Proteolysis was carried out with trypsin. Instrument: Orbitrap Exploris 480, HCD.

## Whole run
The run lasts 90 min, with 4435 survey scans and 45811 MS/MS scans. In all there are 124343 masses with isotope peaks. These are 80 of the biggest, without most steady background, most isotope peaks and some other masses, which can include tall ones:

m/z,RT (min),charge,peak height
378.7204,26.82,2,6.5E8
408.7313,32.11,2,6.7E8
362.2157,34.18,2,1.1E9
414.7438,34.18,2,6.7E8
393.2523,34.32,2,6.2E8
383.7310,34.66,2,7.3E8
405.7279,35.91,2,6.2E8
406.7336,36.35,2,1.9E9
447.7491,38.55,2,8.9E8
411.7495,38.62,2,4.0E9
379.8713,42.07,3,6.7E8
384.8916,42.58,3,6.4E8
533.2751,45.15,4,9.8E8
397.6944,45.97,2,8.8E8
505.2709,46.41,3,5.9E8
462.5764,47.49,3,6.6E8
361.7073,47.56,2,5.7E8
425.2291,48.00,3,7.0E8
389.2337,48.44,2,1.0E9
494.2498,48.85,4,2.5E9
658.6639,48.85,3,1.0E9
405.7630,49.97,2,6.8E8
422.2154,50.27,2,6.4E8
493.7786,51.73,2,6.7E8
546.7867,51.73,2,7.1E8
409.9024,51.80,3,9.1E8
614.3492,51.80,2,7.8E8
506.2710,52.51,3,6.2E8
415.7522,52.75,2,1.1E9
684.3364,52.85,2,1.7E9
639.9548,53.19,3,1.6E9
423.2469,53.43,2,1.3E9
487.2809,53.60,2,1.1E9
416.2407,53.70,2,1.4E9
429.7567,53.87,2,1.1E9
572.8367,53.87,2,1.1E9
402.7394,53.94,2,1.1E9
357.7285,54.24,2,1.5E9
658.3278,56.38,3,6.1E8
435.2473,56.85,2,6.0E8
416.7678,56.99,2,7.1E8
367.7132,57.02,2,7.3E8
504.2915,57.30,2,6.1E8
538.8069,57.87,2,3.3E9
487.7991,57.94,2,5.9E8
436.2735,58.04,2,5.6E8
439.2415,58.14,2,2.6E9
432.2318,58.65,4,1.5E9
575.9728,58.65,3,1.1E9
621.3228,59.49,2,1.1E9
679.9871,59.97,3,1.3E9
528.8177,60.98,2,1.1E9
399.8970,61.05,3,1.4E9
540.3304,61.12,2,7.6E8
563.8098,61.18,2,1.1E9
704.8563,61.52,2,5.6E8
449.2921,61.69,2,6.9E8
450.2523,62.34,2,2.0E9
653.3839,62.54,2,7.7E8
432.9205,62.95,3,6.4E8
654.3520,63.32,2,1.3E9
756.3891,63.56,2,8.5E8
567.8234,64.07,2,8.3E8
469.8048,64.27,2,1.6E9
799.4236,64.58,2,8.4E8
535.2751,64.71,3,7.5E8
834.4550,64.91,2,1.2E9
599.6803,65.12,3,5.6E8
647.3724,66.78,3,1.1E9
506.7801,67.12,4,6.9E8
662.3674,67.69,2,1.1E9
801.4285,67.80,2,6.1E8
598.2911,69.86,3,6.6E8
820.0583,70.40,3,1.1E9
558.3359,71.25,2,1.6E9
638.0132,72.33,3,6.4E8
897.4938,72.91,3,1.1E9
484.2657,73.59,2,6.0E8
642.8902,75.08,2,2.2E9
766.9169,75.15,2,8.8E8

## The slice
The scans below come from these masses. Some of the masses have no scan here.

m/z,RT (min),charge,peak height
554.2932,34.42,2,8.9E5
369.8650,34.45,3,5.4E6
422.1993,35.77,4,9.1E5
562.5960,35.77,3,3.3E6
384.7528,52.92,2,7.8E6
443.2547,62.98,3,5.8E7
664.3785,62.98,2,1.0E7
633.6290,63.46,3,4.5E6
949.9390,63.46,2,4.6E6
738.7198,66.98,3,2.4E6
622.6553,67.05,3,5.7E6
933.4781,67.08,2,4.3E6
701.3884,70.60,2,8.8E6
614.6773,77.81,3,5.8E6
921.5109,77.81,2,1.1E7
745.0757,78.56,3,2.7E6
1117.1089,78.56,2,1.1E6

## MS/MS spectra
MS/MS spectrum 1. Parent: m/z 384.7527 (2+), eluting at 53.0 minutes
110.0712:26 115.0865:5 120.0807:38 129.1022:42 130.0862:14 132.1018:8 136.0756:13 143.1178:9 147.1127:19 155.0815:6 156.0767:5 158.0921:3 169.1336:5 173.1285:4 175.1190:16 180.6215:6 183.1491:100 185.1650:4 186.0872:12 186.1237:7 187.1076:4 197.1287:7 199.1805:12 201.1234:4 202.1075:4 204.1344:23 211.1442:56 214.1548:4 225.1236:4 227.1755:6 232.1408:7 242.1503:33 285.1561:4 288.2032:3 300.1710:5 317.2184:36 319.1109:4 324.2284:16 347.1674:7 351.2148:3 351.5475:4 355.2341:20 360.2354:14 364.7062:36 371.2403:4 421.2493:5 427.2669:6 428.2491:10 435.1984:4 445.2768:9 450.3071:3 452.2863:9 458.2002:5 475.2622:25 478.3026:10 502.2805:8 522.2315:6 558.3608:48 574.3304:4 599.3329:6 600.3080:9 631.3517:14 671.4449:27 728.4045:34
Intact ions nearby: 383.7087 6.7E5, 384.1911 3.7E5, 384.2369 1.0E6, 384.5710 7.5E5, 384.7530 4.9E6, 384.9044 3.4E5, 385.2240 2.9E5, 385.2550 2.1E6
Peak labels: -
Rank 1: no reliable match
Several fragments fit a peptide of similar m/z: VPLLPGVDGRK (3+), giving y_1 at 147.1127, b_2 at 197.1287, y_3 at 360.2354, y_4 at 475.2622, y_5 at 574.3304, y_6 at 631.3517, y_7 at 728.4045

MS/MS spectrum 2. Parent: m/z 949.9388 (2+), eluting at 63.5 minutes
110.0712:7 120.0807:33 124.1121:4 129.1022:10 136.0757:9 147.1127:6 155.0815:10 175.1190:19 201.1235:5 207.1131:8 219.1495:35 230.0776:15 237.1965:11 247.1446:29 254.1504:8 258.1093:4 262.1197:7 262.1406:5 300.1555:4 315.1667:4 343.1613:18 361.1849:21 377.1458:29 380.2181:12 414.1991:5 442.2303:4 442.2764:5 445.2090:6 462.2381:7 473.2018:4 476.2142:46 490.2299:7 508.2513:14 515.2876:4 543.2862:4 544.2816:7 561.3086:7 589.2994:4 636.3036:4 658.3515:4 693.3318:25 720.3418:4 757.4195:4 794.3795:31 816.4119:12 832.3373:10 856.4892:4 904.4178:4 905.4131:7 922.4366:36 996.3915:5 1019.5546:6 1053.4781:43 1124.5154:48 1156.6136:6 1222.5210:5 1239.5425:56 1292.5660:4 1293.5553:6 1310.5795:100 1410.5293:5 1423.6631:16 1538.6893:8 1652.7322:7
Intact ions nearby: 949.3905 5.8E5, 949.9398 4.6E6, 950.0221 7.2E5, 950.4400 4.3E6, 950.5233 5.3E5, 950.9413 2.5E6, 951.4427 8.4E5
Peak labels: y_12 at 1310.5795, y_11 at 1239.5425, y_10 at 1124.5154, b_4 at 476.2142, y_9 at 1053.4781, y_8 at 922.4366, a_2 at 219.1495, Imm-F at 120.0807, y_7 at 794.3795, internal FND at 377.1458, b_2 at 247.1446, y_6 at 693.3318, b_3 at 361.1849, y_1 at 175.1190, internal NDI at 343.1613, y_13 at 1423.6631, internal ND at 230.0776, y_4 at 508.2513, b_14 at 1538.6893, y_8-NH3 at 905.4131, internal FN at 262.1197, y_15 at 1652.7322, internal FNDI at 490.2299, y_12-NH3 at 1293.5553, y_11-NH3 at 1222.5210, internal NDIA at 414.1991, y_12-H2O at 1292.5660, y_5 at 636.3036, b_5 at 589.2994, internal ADA at 258.1093, internal DIA at 300.1555
Rank 1: VFNDIADAMQTGQFGER, probability 0.99

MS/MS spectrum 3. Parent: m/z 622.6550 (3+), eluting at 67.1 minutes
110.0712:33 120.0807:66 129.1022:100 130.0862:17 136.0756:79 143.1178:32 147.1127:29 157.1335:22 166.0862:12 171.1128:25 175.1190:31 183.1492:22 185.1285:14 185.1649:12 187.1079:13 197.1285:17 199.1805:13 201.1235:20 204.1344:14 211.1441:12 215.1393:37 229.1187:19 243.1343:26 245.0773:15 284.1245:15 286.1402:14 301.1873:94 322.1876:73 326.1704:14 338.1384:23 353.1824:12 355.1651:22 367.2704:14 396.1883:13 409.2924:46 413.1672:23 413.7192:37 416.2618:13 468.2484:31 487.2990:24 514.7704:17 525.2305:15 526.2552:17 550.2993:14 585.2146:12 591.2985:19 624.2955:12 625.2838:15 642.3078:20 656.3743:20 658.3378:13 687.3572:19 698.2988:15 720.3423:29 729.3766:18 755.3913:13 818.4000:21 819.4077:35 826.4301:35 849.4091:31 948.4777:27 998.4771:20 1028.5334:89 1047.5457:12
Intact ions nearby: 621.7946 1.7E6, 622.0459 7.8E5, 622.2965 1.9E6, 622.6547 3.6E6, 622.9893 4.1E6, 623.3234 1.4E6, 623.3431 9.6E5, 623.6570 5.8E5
Peak labels: y_1-H2O at 129.1022, y_3 at 301.1873, y_8 2+ at 413.7192, y_8 at 826.4301, y_1 at 147.1127, internal PADE at 413.1672, b_6 at 642.3078, y_10 at 998.4771, y_7 at 729.3766, y_1-NH3 at 130.0862, internal DPA at 284.1245, b_6-NH3 at 625.2838, b_5-H2O at 525.2305, internal IGD at 286.1402, y_2 at 204.1344, y_2-NH3 at 187.1079, b_4-H2O at 396.1883, b_7 at 755.3913, y_6 at 658.3378, b_6-H2O at 624.2955
Rank 1: ENGIEVIIGDPADEIPGK, probability 0.99

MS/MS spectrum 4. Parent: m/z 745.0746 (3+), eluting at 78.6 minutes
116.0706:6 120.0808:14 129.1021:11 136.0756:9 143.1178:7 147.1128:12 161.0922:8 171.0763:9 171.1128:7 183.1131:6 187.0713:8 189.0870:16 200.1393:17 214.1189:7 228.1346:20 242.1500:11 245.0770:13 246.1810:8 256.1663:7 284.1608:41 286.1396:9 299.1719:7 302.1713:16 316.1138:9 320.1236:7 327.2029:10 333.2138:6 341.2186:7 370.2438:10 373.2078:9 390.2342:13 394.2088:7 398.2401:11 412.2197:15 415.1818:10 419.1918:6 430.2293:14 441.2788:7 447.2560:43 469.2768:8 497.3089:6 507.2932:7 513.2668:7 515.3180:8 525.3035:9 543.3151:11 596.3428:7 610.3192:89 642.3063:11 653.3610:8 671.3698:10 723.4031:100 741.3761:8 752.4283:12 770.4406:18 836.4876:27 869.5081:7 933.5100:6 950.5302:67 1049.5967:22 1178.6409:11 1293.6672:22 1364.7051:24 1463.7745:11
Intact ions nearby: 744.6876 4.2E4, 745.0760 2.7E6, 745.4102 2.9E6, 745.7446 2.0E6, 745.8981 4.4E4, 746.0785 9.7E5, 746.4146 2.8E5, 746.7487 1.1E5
Peak labels: y_7 at 723.4031, y_6 at 610.3192, y_9 at 950.5302, y_5 at 447.2560, b_3-H2O at 284.1608, y_8 at 836.4876, y_13 at 1364.7051, y_10 at 1049.5967, y_12 at 1293.6672, internal NI at 228.1346, b_9 at 770.4406, internal NI-CO at 200.1393, b_2 at 189.0870, b_3 at 302.1713, b_5-H2O at 412.2197, b_5 at 430.2293, internal DE at 245.0770, y_4 at 390.2342, y_1 at 147.1128, b_9-H2O at 752.4283, y_11 at 1178.6409, internal LAG at 242.1500, b_6 at 543.3151, y_14 at 1463.7745, y_1-H2O at 129.1021, internal VNI at 327.2029, b_8 at 671.3698, internal VADE at 415.1818, Imm-Y at 136.0756, internal ADE at 316.1138, b_4 at 373.2078, y_10 2+ at 525.3035, internal VAD at 286.1396, b_2-H2O at 171.0763, b_8-H2O at 653.3610, internal AD at 187.0713, a_6 at 515.3180, a_2 at 161.0922, y_2 at 246.1810, internal VN at 214.1189, b_10 at 869.5081, internal GI at 171.1128, b_7-H2O at 596.3428, internal NIL at 341.2186, internal GI-CO at 143.1178, internal GVV at 256.1663, internal GIAG at 299.1719, y_3 at 333.2138, y_9-NH3 at 933.5100
Rank 1: STLAGIAGVVADEVNILYGGSVK, probability 0.99

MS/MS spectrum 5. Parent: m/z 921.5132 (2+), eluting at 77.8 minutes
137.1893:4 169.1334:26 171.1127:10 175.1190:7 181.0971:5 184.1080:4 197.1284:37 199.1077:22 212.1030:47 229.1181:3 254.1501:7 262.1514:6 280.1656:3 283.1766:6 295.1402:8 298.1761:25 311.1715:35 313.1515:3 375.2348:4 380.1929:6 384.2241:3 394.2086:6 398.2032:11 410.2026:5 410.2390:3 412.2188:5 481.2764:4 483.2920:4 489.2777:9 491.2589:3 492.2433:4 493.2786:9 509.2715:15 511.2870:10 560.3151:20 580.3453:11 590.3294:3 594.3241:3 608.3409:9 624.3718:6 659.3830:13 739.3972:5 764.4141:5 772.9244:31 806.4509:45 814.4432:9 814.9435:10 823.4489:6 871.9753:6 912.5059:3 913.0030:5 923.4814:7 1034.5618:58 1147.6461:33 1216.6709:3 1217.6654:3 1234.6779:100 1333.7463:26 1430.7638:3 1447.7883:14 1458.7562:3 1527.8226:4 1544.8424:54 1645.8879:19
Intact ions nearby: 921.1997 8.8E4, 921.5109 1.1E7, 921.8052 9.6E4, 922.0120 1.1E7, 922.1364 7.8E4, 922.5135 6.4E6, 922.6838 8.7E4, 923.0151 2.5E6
Peak labels: y_11 at 1234.6779, y_9 at 1034.5618, y_14 at 1544.8424, internal PN at 212.1030, y_7 at 806.4509, b_2 at 197.1284, internal PNV at 311.1715, y_10 at 1147.6461, y_14 2+ at 772.9244, a_2 at 169.1334, y_12 at 1333.7463, b_3 at 298.1761, internal PT at 199.1077, y_5 at 560.3151, y_15 at 1645.8879, b_5 at 509.2715, y_13 at 1447.7883, y_6 at 659.3830, internal PNVS at 398.2032, a_6 at 580.3453, internal PNVSL at 511.2870, internal VA at 171.1127, y_15-H2O 2+ iso1 at 814.9435, y_4 at 489.2777, b_6 at 608.3409, y_15-H2O 2+ at 814.4432, internal TPN-H2O at 295.1402, y_1 at 175.1190, y_2 at 262.1514, y_16 2+ at 871.9753, internal PNVSLI at 624.3718, y_15 2+ at 823.4489, y_14-NH3 2+ at 764.4141, internal TPNV at 412.2188, internal PTPN at 410.2026, internal PT-H2O at 181.0971, p-NH3 2+ at 913.0030, a_5 at 481.2764, internal PN-CO at 184.1080, y_3 at 375.2348, b_5-NH3 at 492.2433, y_14-NH3 at 1527.8226, internal TPN at 313.1515, y_13-NH3 at 1430.7638, internal ID at 229.1181, y_11-H2O iso1 at 1217.6654, p-H2O 2+ at 912.5059, b_3-H2O at 280.1656, y_11-H2O at 1216.6709, b_6-H2O at 590.3294, b_5-H2O at 491.2589
Rank 1: VPTPNVSLIDFVANLSR, probability 0.98

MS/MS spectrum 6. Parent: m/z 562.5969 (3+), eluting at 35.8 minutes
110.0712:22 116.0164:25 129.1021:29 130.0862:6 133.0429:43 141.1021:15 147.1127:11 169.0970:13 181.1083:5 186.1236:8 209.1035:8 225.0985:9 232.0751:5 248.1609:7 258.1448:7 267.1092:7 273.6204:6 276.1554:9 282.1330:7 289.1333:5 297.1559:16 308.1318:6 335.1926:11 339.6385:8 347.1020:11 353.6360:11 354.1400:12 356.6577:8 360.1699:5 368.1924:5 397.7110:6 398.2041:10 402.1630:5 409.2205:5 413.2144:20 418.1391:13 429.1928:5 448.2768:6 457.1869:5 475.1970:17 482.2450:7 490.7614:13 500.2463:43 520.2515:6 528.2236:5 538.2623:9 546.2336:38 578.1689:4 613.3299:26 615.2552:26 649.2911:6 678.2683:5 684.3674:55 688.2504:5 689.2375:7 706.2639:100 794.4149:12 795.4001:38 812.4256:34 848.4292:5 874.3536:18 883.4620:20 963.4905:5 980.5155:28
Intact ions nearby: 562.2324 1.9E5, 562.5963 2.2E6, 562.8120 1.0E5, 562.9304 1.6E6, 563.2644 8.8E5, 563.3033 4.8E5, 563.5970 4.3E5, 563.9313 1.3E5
Peak labels: b_6 at 706.2639, y_6 at 684.3674, Imm-C(cam) at 133.0429, y_4 at 500.2463, b_5 at 546.2336, y_7-NH3 at 795.4001, y_7 at 812.4256, y_1-H2O at 129.1021, y_9 at 980.5155, y_5 at 613.3299, Imm-H at 110.0712, y_3 at 413.2144, y_8 at 883.4620, b_8 at 874.3536, b_4 at 475.1970, internal PAQ at 297.1559, internal PA-CO at 141.1021, internal PA at 169.0970, internal C[Carbamidomethyl]ADA at 418.1391, y_9 2+ at 490.7614, y_7-H2O at 794.4149, internal SHE at 354.1400, y_1 at 147.1127, b_6 2+ at 353.6360, internal C[Carbamidomethyl]AD at 347.1020, y_7-NH3 2+ at 398.2041, y_2 at 276.1554, internal SH at 225.0985, internal HE at 267.1092, y_2-H2O at 258.1448, b_6-NH3 at 689.2375, y_7-H2O 2+ at 397.7110, b_5 2+ at 273.6204, y_1-NH3 at 130.0862, internal C[Carbamidomethyl]A at 232.0751, internal AISH at 409.2205, b_3 at 360.1699, b_5-H2O at 528.2236, b_2 at 289.1333, b_6-H2O at 688.2504, b_4-H2O at 457.1869, y_9-NH3 at 963.4905, a_6 at 678.2683, internal PAQA at 368.1924, b_7 2+ at 402.1630
Rank 1: KC[Carbamidomethyl]ADAC[Carbamidomethyl]PAQAISHEK, probability 0.99

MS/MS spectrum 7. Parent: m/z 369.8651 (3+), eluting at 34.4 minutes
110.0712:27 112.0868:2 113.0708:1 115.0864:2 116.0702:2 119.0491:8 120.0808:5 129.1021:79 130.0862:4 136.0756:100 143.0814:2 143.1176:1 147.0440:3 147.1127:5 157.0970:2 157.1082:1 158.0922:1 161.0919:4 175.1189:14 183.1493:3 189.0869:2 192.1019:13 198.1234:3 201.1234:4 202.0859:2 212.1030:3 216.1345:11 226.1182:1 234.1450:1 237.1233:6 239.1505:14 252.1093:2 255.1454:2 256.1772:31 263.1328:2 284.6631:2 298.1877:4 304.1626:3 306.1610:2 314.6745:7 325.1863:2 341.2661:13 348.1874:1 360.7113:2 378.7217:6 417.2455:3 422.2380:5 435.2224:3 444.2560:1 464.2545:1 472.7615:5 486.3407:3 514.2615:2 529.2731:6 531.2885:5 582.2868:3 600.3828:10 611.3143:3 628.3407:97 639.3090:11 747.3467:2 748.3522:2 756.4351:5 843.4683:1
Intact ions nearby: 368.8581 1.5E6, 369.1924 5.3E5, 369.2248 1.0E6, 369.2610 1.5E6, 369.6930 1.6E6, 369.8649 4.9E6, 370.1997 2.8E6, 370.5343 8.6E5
Peak labels: Imm-Y at 136.0756, y_5 at 628.3407, y_1 at 175.1189, internal SK at 216.1345, y_5 2+ at 314.6745, y_6 2+ at 378.7217, a_2 at 237.1233, y_4 at 531.2885, y_8 2+ at 472.7615, y_6 at 756.4351, y_7 2+ at 422.2380, internal TS-CO at 161.0919, y_2 at 304.1626, y_5-NH3 at 611.3143, internal SK-H2O at 198.1234, y_3 at 417.2455, internal PN at 212.1030, internal TS at 189.0869, y_5-NH3 2+ at 306.1610, y_4-NH3 at 514.2615, internal PNL at 325.1863, Imm-R-NH3 at 112.0868, y_7 at 843.4683, y_1-NH3 at 158.0922, y_1-H2O at 157.1082
Rank 1: YTSKPNLER, probability 0.99

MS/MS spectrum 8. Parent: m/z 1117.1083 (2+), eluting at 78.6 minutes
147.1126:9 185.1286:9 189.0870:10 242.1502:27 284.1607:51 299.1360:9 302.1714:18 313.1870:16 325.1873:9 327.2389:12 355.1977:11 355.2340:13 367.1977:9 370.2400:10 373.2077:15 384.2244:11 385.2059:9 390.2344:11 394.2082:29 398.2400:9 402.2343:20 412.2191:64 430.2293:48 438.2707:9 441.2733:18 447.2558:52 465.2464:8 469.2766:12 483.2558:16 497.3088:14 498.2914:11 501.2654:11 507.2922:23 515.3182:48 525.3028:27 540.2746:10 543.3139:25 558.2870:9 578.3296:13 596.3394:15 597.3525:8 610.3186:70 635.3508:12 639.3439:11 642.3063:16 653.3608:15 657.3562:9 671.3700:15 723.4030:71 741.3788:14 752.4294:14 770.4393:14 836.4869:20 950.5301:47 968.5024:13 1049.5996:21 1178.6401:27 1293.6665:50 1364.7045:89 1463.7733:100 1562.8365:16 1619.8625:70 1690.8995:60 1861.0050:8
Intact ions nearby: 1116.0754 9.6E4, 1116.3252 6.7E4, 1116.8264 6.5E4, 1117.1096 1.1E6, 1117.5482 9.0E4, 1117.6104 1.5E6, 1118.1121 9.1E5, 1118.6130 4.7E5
The same neutral mass as scan 4, in a different charge state and at about the same time. Shared peaks include that scan's y_7, y_8, y_9, y_10, y_11, y_12, y_13 and y_14.
Peak labels: y_14 at 1463.7733, y_13 at 1364.7045, y_7 at 723.4030, y_6 at 610.3186, y_16 at 1619.8625, b_5-H2O at 412.2191, y_17 at 1690.8995, y_5 at 447.2558, b_3-H2O at 284.1607, y_12 at 1293.6665, a_6 at 515.3182, b_5 at 430.2293, y_9 at 950.5301, b_6-H2O at 525.3028, internal LAG at 242.1502, y_11 at 1178.6401, b_6 at 543.3139, y_10 at 1049.5996, y_8 at 836.4869, a_5 at 402.2343, b_3 at 302.1714, y_15 at 1562.8365, internal AGIA at 313.1870, b_7-H2O at 596.3394, b_4 at 373.2077, b_8-H2O at 653.3608, b_8 at 671.3700, b_9-H2O at 752.4294, b_9 at 770.4393, internal LAGI at 355.2340, y_4 at 390.2344, b_4-H2O at 355.1977, b_2 at 189.0870, internal VVAD at 385.2059, internal LA at 185.1286, y_1 at 147.1126, y_19 at 1861.0050
Rank 1: STLAGIAGVVADEVNILYGGSVK, probability 0.99

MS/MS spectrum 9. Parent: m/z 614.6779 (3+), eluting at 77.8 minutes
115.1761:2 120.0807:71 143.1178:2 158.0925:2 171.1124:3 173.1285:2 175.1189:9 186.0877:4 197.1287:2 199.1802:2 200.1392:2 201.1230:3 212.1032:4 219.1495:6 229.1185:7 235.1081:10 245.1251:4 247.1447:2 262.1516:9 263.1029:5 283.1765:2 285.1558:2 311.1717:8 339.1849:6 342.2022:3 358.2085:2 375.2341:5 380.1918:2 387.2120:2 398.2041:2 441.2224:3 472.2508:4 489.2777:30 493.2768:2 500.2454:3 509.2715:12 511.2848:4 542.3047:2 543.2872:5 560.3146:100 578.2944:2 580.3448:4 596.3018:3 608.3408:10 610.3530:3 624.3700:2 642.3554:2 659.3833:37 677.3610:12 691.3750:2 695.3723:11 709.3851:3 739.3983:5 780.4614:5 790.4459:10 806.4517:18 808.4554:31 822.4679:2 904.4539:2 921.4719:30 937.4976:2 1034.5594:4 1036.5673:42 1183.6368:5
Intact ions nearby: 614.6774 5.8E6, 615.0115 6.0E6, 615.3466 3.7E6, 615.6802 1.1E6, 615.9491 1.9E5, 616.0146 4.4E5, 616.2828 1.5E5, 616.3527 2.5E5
Same neutral mass as scan 5, at another charge and at about the same time. Shared peaks include that scan's y_1, y_2, y_3, y_4, y_5, y_6, y_7 and y_9.
Peak labels: y_5 at 560.3146, Imm-F at 120.0807, b_10 at 1036.5673, y_6 at 659.3833, b_8 at 808.4554, y_8 at 921.4719, y_4 at 489.2777, y_7 at 806.4517, b_5 at 509.2715, b_7-H2O at 677.3610, b_7 at 695.3723, b_8-H2O at 790.4459, internal DF-CO at 235.1081, b_6 at 608.3408, y_1 at 175.1189, y_2 at 262.1516, internal PNV at 311.1717, internal ID at 229.1185, internal FV-CO at 219.1495, b_11 at 1183.6368, y_3 at 375.2341, internal DF at 263.1029, a_8 at 780.4614, y_5-NH3 at 543.2872, y_2-NH3 at 245.1251, internal AN at 186.0877, y_4-NH3 at 472.2508, internal PN at 212.1032, y_9 at 1034.5594, a_6 at 580.3448, internal PNVSL at 511.2848, internal SL at 201.1230, internal PTPNVS at 596.3018, internal LID at 342.2022, internal VA at 171.1124, y_3-NH3 at 358.2085, y_1-NH3 at 158.0925, internal SL-CO at 173.1285, y_8-NH3 at 904.4539, internal VA-CO at 143.1178, internal PNVS at 398.2041, internal PNVSLI at 624.3700, internal VAN at 285.1558, internal FV at 247.1447, y_6-NH3 at 642.3554, y_5-H2O at 542.3047, b_2 at 197.1287
Rank 1: VPTPNVSLIDFVANLSR, probability 0.99

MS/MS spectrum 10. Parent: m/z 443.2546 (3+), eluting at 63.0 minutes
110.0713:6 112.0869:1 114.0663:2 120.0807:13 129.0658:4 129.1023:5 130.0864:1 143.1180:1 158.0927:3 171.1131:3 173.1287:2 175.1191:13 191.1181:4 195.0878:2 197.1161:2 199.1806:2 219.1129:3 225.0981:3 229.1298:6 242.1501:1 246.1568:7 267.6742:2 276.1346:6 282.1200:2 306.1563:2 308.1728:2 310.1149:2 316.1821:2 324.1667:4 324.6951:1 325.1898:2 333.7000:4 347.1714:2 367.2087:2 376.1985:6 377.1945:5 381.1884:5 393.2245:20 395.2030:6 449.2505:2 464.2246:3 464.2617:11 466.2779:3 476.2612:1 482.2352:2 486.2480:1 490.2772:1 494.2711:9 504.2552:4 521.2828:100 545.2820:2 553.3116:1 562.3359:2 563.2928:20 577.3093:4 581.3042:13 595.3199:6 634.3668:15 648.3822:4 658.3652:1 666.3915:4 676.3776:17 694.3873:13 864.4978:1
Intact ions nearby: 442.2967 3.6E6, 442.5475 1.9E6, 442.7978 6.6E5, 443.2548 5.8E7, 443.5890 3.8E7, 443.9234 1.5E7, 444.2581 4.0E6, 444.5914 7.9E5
Peak labels: y_5 at 521.2828, y_3 at 393.2245, b_6-H2O at 563.2928, b_7-H2O at 676.3776, y_6 at 634.3668, Imm-F at 120.0807, b_7 at 694.3873, y_1 at 175.1191, b_6 at 581.3042, y_4 at 464.2617, b_5 at 494.2711, y_2 at 246.1568, Imm-H at 110.0713, y_2-NH3 at 229.1298, y_3-NH3 at 376.1985, internal SHGL at 395.2030, internal GAF at 276.1346, b_4 at 381.1884, a_7 at 666.3915, b_3 at 324.1667, internal AF-CO at 191.1181, internal GA at 129.0658, y_5-NH3 at 504.2552, y_1-NH3 at 158.0927, a_5 at 466.2779, internal AF at 219.1129, internal GL at 171.1131, internal SH at 225.0981, y_3 2+ at 197.1161, internal HG at 195.0878, b_3-H2O at 306.1563, internal SHG at 282.1200, internal HGL at 308.1728, internal GAFA at 347.1714, a_6 at 553.3116, internal GL-CO at 143.1180, b_5-H2O at 476.2612, b_9 at 864.4978, Imm-R-NH3 at 112.0869, internal LGA at 242.1501
Rank 1: VSHGLSLLGAFAR, probability 0.99

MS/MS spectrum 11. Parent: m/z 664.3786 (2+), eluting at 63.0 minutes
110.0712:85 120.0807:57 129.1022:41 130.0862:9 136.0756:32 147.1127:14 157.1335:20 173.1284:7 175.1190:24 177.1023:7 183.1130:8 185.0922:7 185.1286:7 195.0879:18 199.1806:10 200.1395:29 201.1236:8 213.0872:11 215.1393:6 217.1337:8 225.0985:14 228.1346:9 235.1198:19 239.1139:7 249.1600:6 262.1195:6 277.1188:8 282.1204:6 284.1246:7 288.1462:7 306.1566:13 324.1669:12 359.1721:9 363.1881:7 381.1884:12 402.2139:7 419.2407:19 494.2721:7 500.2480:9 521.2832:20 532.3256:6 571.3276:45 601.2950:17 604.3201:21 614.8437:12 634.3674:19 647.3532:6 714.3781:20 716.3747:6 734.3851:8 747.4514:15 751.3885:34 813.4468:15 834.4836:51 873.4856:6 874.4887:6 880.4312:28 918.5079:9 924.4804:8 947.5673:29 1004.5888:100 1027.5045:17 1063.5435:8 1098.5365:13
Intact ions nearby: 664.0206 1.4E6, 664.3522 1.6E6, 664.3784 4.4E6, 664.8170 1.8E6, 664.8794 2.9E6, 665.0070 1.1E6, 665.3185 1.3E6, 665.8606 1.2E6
The same neutral mass as scan 10, at another charge and at about the same time. Recurring here: scan 10's b_3, b_4, b_5, y_1, y_5 and y_6.
Peak labels: y_10 at 1004.5888, Imm-H at 110.0712, Imm-F at 120.0807, y_8 at 834.4836, y_11 2+ at 571.3276, y_9 at 947.5673, y_1 at 175.1190, y_5 at 521.2832, y_6 at 634.3674, internal HG at 195.0879, y_7 at 747.4514, internal SH at 225.0985, b_3-H2O at 306.1566, b_4 at 381.1884, b_3 at 324.1669, y_12 2+ at 614.8437, internal LS-H2O at 183.1130, internal LS at 201.1236, b_5 at 494.2721, internal LS-CO at 173.1284, internal SHG at 282.1204
Rank 1: VSHGLSLLGAFAR, probability 0.99

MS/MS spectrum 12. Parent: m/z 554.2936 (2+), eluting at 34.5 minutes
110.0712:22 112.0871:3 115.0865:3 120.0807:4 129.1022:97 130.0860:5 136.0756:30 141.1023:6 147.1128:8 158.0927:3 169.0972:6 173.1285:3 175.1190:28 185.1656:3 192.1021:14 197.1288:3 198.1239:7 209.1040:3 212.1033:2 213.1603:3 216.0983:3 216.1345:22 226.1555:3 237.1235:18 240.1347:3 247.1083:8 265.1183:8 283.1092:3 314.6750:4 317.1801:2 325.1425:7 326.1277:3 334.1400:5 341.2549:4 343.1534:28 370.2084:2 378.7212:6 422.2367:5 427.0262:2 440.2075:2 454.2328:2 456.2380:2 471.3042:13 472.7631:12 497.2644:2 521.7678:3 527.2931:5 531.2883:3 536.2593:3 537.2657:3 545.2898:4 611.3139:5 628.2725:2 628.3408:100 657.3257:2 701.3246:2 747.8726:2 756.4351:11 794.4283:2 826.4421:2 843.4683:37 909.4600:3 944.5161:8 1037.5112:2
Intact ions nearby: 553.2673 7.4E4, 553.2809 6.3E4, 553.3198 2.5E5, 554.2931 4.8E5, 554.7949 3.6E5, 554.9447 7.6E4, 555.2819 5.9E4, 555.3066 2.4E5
Same neutral mass as scan 7, at another charge and at about the same time. Recurring here: scan 7's y_4, y_5, y_5 2+, y_6, y_6 2+, y_7, y_7 2+ and y_8 2+.
Peak labels: y_5 at 628.3408, y_7 at 843.4683, Imm-Y at 136.0756, y_1 at 175.1190, internal SK at 216.1345, a_2 at 237.1235, y_8 2+ at 472.7631, y_6 at 756.4351, b_2-H2O at 247.1083, b_2 at 265.1183, y_8 at 944.5161, internal SK-H2O at 198.1239, y_6 2+ at 378.7212, y_5-NH3 at 611.3139, y_7 2+ at 422.2367, b_3-H2O at 334.1400, p-H2O 2+ at 545.2898, y_5 2+ at 314.6750, internal KP at 226.1555, y_1-NH3 at 158.0927, y_4 at 531.2883, Imm-R-NH3 at 112.0871, internal PN at 212.1033, y_7-NH3 at 826.4421, internal TSK at 317.1801, y_6-NH3 2+ at 370.2084, internal PNLE at 454.2328
Rank 1: YTSKPNLER, probability 0.99

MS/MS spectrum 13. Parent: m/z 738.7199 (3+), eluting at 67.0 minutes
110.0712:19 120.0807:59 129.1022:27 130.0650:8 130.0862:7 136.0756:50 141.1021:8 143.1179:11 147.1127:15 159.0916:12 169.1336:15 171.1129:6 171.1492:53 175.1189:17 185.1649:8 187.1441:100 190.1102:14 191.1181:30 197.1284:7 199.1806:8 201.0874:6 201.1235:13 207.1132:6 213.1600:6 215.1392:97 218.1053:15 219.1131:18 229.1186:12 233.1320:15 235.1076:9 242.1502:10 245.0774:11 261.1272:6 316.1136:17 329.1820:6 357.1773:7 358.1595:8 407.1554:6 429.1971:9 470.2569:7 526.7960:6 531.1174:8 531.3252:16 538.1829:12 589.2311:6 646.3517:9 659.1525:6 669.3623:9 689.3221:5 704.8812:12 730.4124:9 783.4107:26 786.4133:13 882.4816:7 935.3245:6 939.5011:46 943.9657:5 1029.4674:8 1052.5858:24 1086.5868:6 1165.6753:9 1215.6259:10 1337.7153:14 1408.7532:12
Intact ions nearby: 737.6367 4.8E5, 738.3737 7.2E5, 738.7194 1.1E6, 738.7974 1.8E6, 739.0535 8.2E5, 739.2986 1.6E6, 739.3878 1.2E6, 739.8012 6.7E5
Peak labels: a_2 at 187.1441, b_2 at 215.1392, Imm-Y at 136.0756, y_9 at 939.5011, y_7 at 783.4107, y_10 at 1052.5858, Imm-H at 110.0712, y_1 at 175.1189, internal DEA at 316.1136, y_5 at 531.3252, y_13 at 1337.7153, y_15 2+ at 786.4133, internal LD-CO at 201.1235, internal LD at 229.1186, y_14 2+ at 704.8812, y_14 at 1408.7532, internal DE at 245.0774, internal IG-CO at 143.1179, y_13 2+ at 669.3623, internal LDEA at 429.1971, y_11 at 1165.6753, y_6 at 646.3517, internal AY at 235.1076, internal VL-CO at 185.1649, internal LDE at 358.1595, b_2-H2O at 197.1284, y_9 2+ at 470.2569, internal AGDI at 357.1773, y_8 at 882.4816, y_10 2+ at 526.7960, internal IG at 171.1129, internal EA at 201.0874, internal AY-CO at 207.1132, internal VL at 213.1600, internal YAGD at 407.1554, y_18 2+ at 943.9657
Rank 1: TILDEAYAGDIIGVHDSGVLR, probability 0.99

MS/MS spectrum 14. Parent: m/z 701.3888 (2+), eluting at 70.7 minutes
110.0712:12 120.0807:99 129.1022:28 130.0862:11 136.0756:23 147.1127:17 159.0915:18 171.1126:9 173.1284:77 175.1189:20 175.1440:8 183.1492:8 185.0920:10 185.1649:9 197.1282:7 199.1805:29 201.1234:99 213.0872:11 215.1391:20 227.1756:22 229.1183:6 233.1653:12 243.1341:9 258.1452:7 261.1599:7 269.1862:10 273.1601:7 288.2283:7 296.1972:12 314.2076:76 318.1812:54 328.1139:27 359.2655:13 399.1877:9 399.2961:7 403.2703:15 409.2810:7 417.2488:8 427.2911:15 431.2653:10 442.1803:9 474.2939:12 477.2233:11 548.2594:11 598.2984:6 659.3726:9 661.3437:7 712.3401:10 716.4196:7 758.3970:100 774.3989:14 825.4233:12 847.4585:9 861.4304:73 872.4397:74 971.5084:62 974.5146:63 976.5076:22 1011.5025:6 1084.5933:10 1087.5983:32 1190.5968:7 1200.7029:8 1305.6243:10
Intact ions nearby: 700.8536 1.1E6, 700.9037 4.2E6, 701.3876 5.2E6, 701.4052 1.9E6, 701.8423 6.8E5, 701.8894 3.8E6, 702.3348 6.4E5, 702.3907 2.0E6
Peak labels: y_8 at 758.3970, Imm-F at 120.0807, y_9 at 872.4397, y_10 at 971.5084, b_3 at 318.1812, y_1 at 175.1189, a_4 at 403.2703, y_6 at 548.2594, y_5 at 477.2233, b_4 at 431.2653, y_11 at 1084.5933, b_2 at 171.1126, internal GFIV at 417.2488, y_7 at 661.3437
Rank 1: LGFIVNPIAGMGGR, probability 0.99

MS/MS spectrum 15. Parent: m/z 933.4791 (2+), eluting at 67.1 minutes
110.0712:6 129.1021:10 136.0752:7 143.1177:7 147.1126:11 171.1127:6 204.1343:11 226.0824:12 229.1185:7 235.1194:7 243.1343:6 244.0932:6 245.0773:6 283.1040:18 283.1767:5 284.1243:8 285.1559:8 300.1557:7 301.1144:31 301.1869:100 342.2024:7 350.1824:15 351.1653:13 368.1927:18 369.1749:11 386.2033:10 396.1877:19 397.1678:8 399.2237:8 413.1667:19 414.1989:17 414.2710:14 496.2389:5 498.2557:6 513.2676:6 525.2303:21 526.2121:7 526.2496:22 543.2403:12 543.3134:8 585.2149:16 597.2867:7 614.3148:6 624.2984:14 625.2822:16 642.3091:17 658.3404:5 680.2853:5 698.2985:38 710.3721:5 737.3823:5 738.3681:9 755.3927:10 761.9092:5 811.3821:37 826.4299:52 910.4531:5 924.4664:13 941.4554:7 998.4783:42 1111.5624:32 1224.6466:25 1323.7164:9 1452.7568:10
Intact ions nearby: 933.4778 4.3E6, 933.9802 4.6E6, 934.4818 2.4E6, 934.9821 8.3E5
Same neutral mass as scan 3, at another charge and at about the same time. Recurring here: that scan's b_6, b_7, y_1, y_2, y_3, y_6, y_8 and y_10.
Peak labels: y_3 at 301.1869, y_8 at 826.4299, y_10 at 998.4783, y_11 at 1111.5624, b_3 at 301.1144, y_12 at 1224.6466, internal PADEI at 526.2496, b_5-H2O at 525.2303, internal PADE at 413.1667, b_4-H2O at 396.1877, b_3-H2O at 283.1040, b_4 at 414.1989, b_6 at 642.3091, b_6-NH3 at 625.2822, y_4 at 414.2710, b_6-H2O at 624.2984, p-H2O 2+ at 924.4664, b_5 at 543.2403, b_2-H2O at 226.0824, y_2 at 204.1343, y_1 at 147.1126, a_4 at 386.2033, y_1-H2O at 129.1021, b_7 at 755.3927, y_14 at 1452.7568, y_13 at 1323.7164, b_7-NH3 at 738.3681, internal DPA at 284.1243, y_5 at 543.3134, internal GIEV at 399.2237, b_4-NH3 at 397.1678, internal NGI at 285.1559, internal GI-CO at 143.1177, internal GIE at 300.1557, internal IEV at 342.2024, b_5-NH3 at 526.2121, y_9 at 941.4554, internal EV at 229.1185, internal IE at 243.1343, a_6 at 614.3148, b_2 at 244.0932, internal GI at 171.1127, internal DE at 245.0773, y_6 at 658.3404, b_7-H2O at 737.3823, y_3-H2O at 283.1767
Rank 1: ENGIEVIIGDPADEIPGK, probability 0.99

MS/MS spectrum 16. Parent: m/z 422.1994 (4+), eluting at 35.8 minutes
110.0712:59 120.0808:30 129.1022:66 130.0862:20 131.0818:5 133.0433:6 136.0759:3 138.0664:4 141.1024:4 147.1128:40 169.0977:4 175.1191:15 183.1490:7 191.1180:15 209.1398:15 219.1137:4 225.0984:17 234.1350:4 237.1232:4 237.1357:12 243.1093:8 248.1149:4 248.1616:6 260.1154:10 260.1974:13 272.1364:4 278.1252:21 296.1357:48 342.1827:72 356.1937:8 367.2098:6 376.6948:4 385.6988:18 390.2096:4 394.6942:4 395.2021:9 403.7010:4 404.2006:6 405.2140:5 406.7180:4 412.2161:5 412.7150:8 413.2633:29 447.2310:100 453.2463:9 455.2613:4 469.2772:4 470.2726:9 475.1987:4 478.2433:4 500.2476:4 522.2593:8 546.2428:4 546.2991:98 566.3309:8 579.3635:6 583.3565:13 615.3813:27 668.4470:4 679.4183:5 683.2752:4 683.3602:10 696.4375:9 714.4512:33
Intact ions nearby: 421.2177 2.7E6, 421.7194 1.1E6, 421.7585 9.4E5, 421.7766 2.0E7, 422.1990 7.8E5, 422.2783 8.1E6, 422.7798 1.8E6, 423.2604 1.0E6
Peak labels: -
Rank 1: unidentified
Several fragments fit a peptide of similar m/z: KVNQILK (2+), giving y_1 at 147.1128, y_2 at 260.1974, b_4 at 470.2726, b_5 at 583.3565, y_5 at 615.3813, b_6 at 696.4375, y_6 at 714.4512

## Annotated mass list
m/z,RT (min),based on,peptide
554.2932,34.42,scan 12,YTSKPNLER
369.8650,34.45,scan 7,YTSKPNLER
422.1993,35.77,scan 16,unknown
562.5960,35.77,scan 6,KC[Carbamidomethyl]ADAC[Carbamidomethyl]PAQAISHEK
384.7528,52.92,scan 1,unknown
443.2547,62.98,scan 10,VSHGLSLLGAFAR
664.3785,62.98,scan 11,VSHGLSLLGAFAR
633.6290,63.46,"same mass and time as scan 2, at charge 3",VFNDIADAMQTGQFGER
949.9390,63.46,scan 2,VFNDIADAMQTGQFGER
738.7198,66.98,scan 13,TILDEAYAGDIIGVHDSGVLR
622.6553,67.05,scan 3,ENGIEVIIGDPADEIPGK
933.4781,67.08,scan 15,ENGIEVIIGDPADEIPGK
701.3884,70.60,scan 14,LGFIVNPIAGMGGR
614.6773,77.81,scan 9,VPTPNVSLIDFVANLSR
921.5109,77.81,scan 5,VPTPNVSLIDFVANLSR
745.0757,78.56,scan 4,STLAGIAGVVADEVNILYGGSVK
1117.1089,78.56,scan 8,STLAGIAGVVADEVNILYGGSVK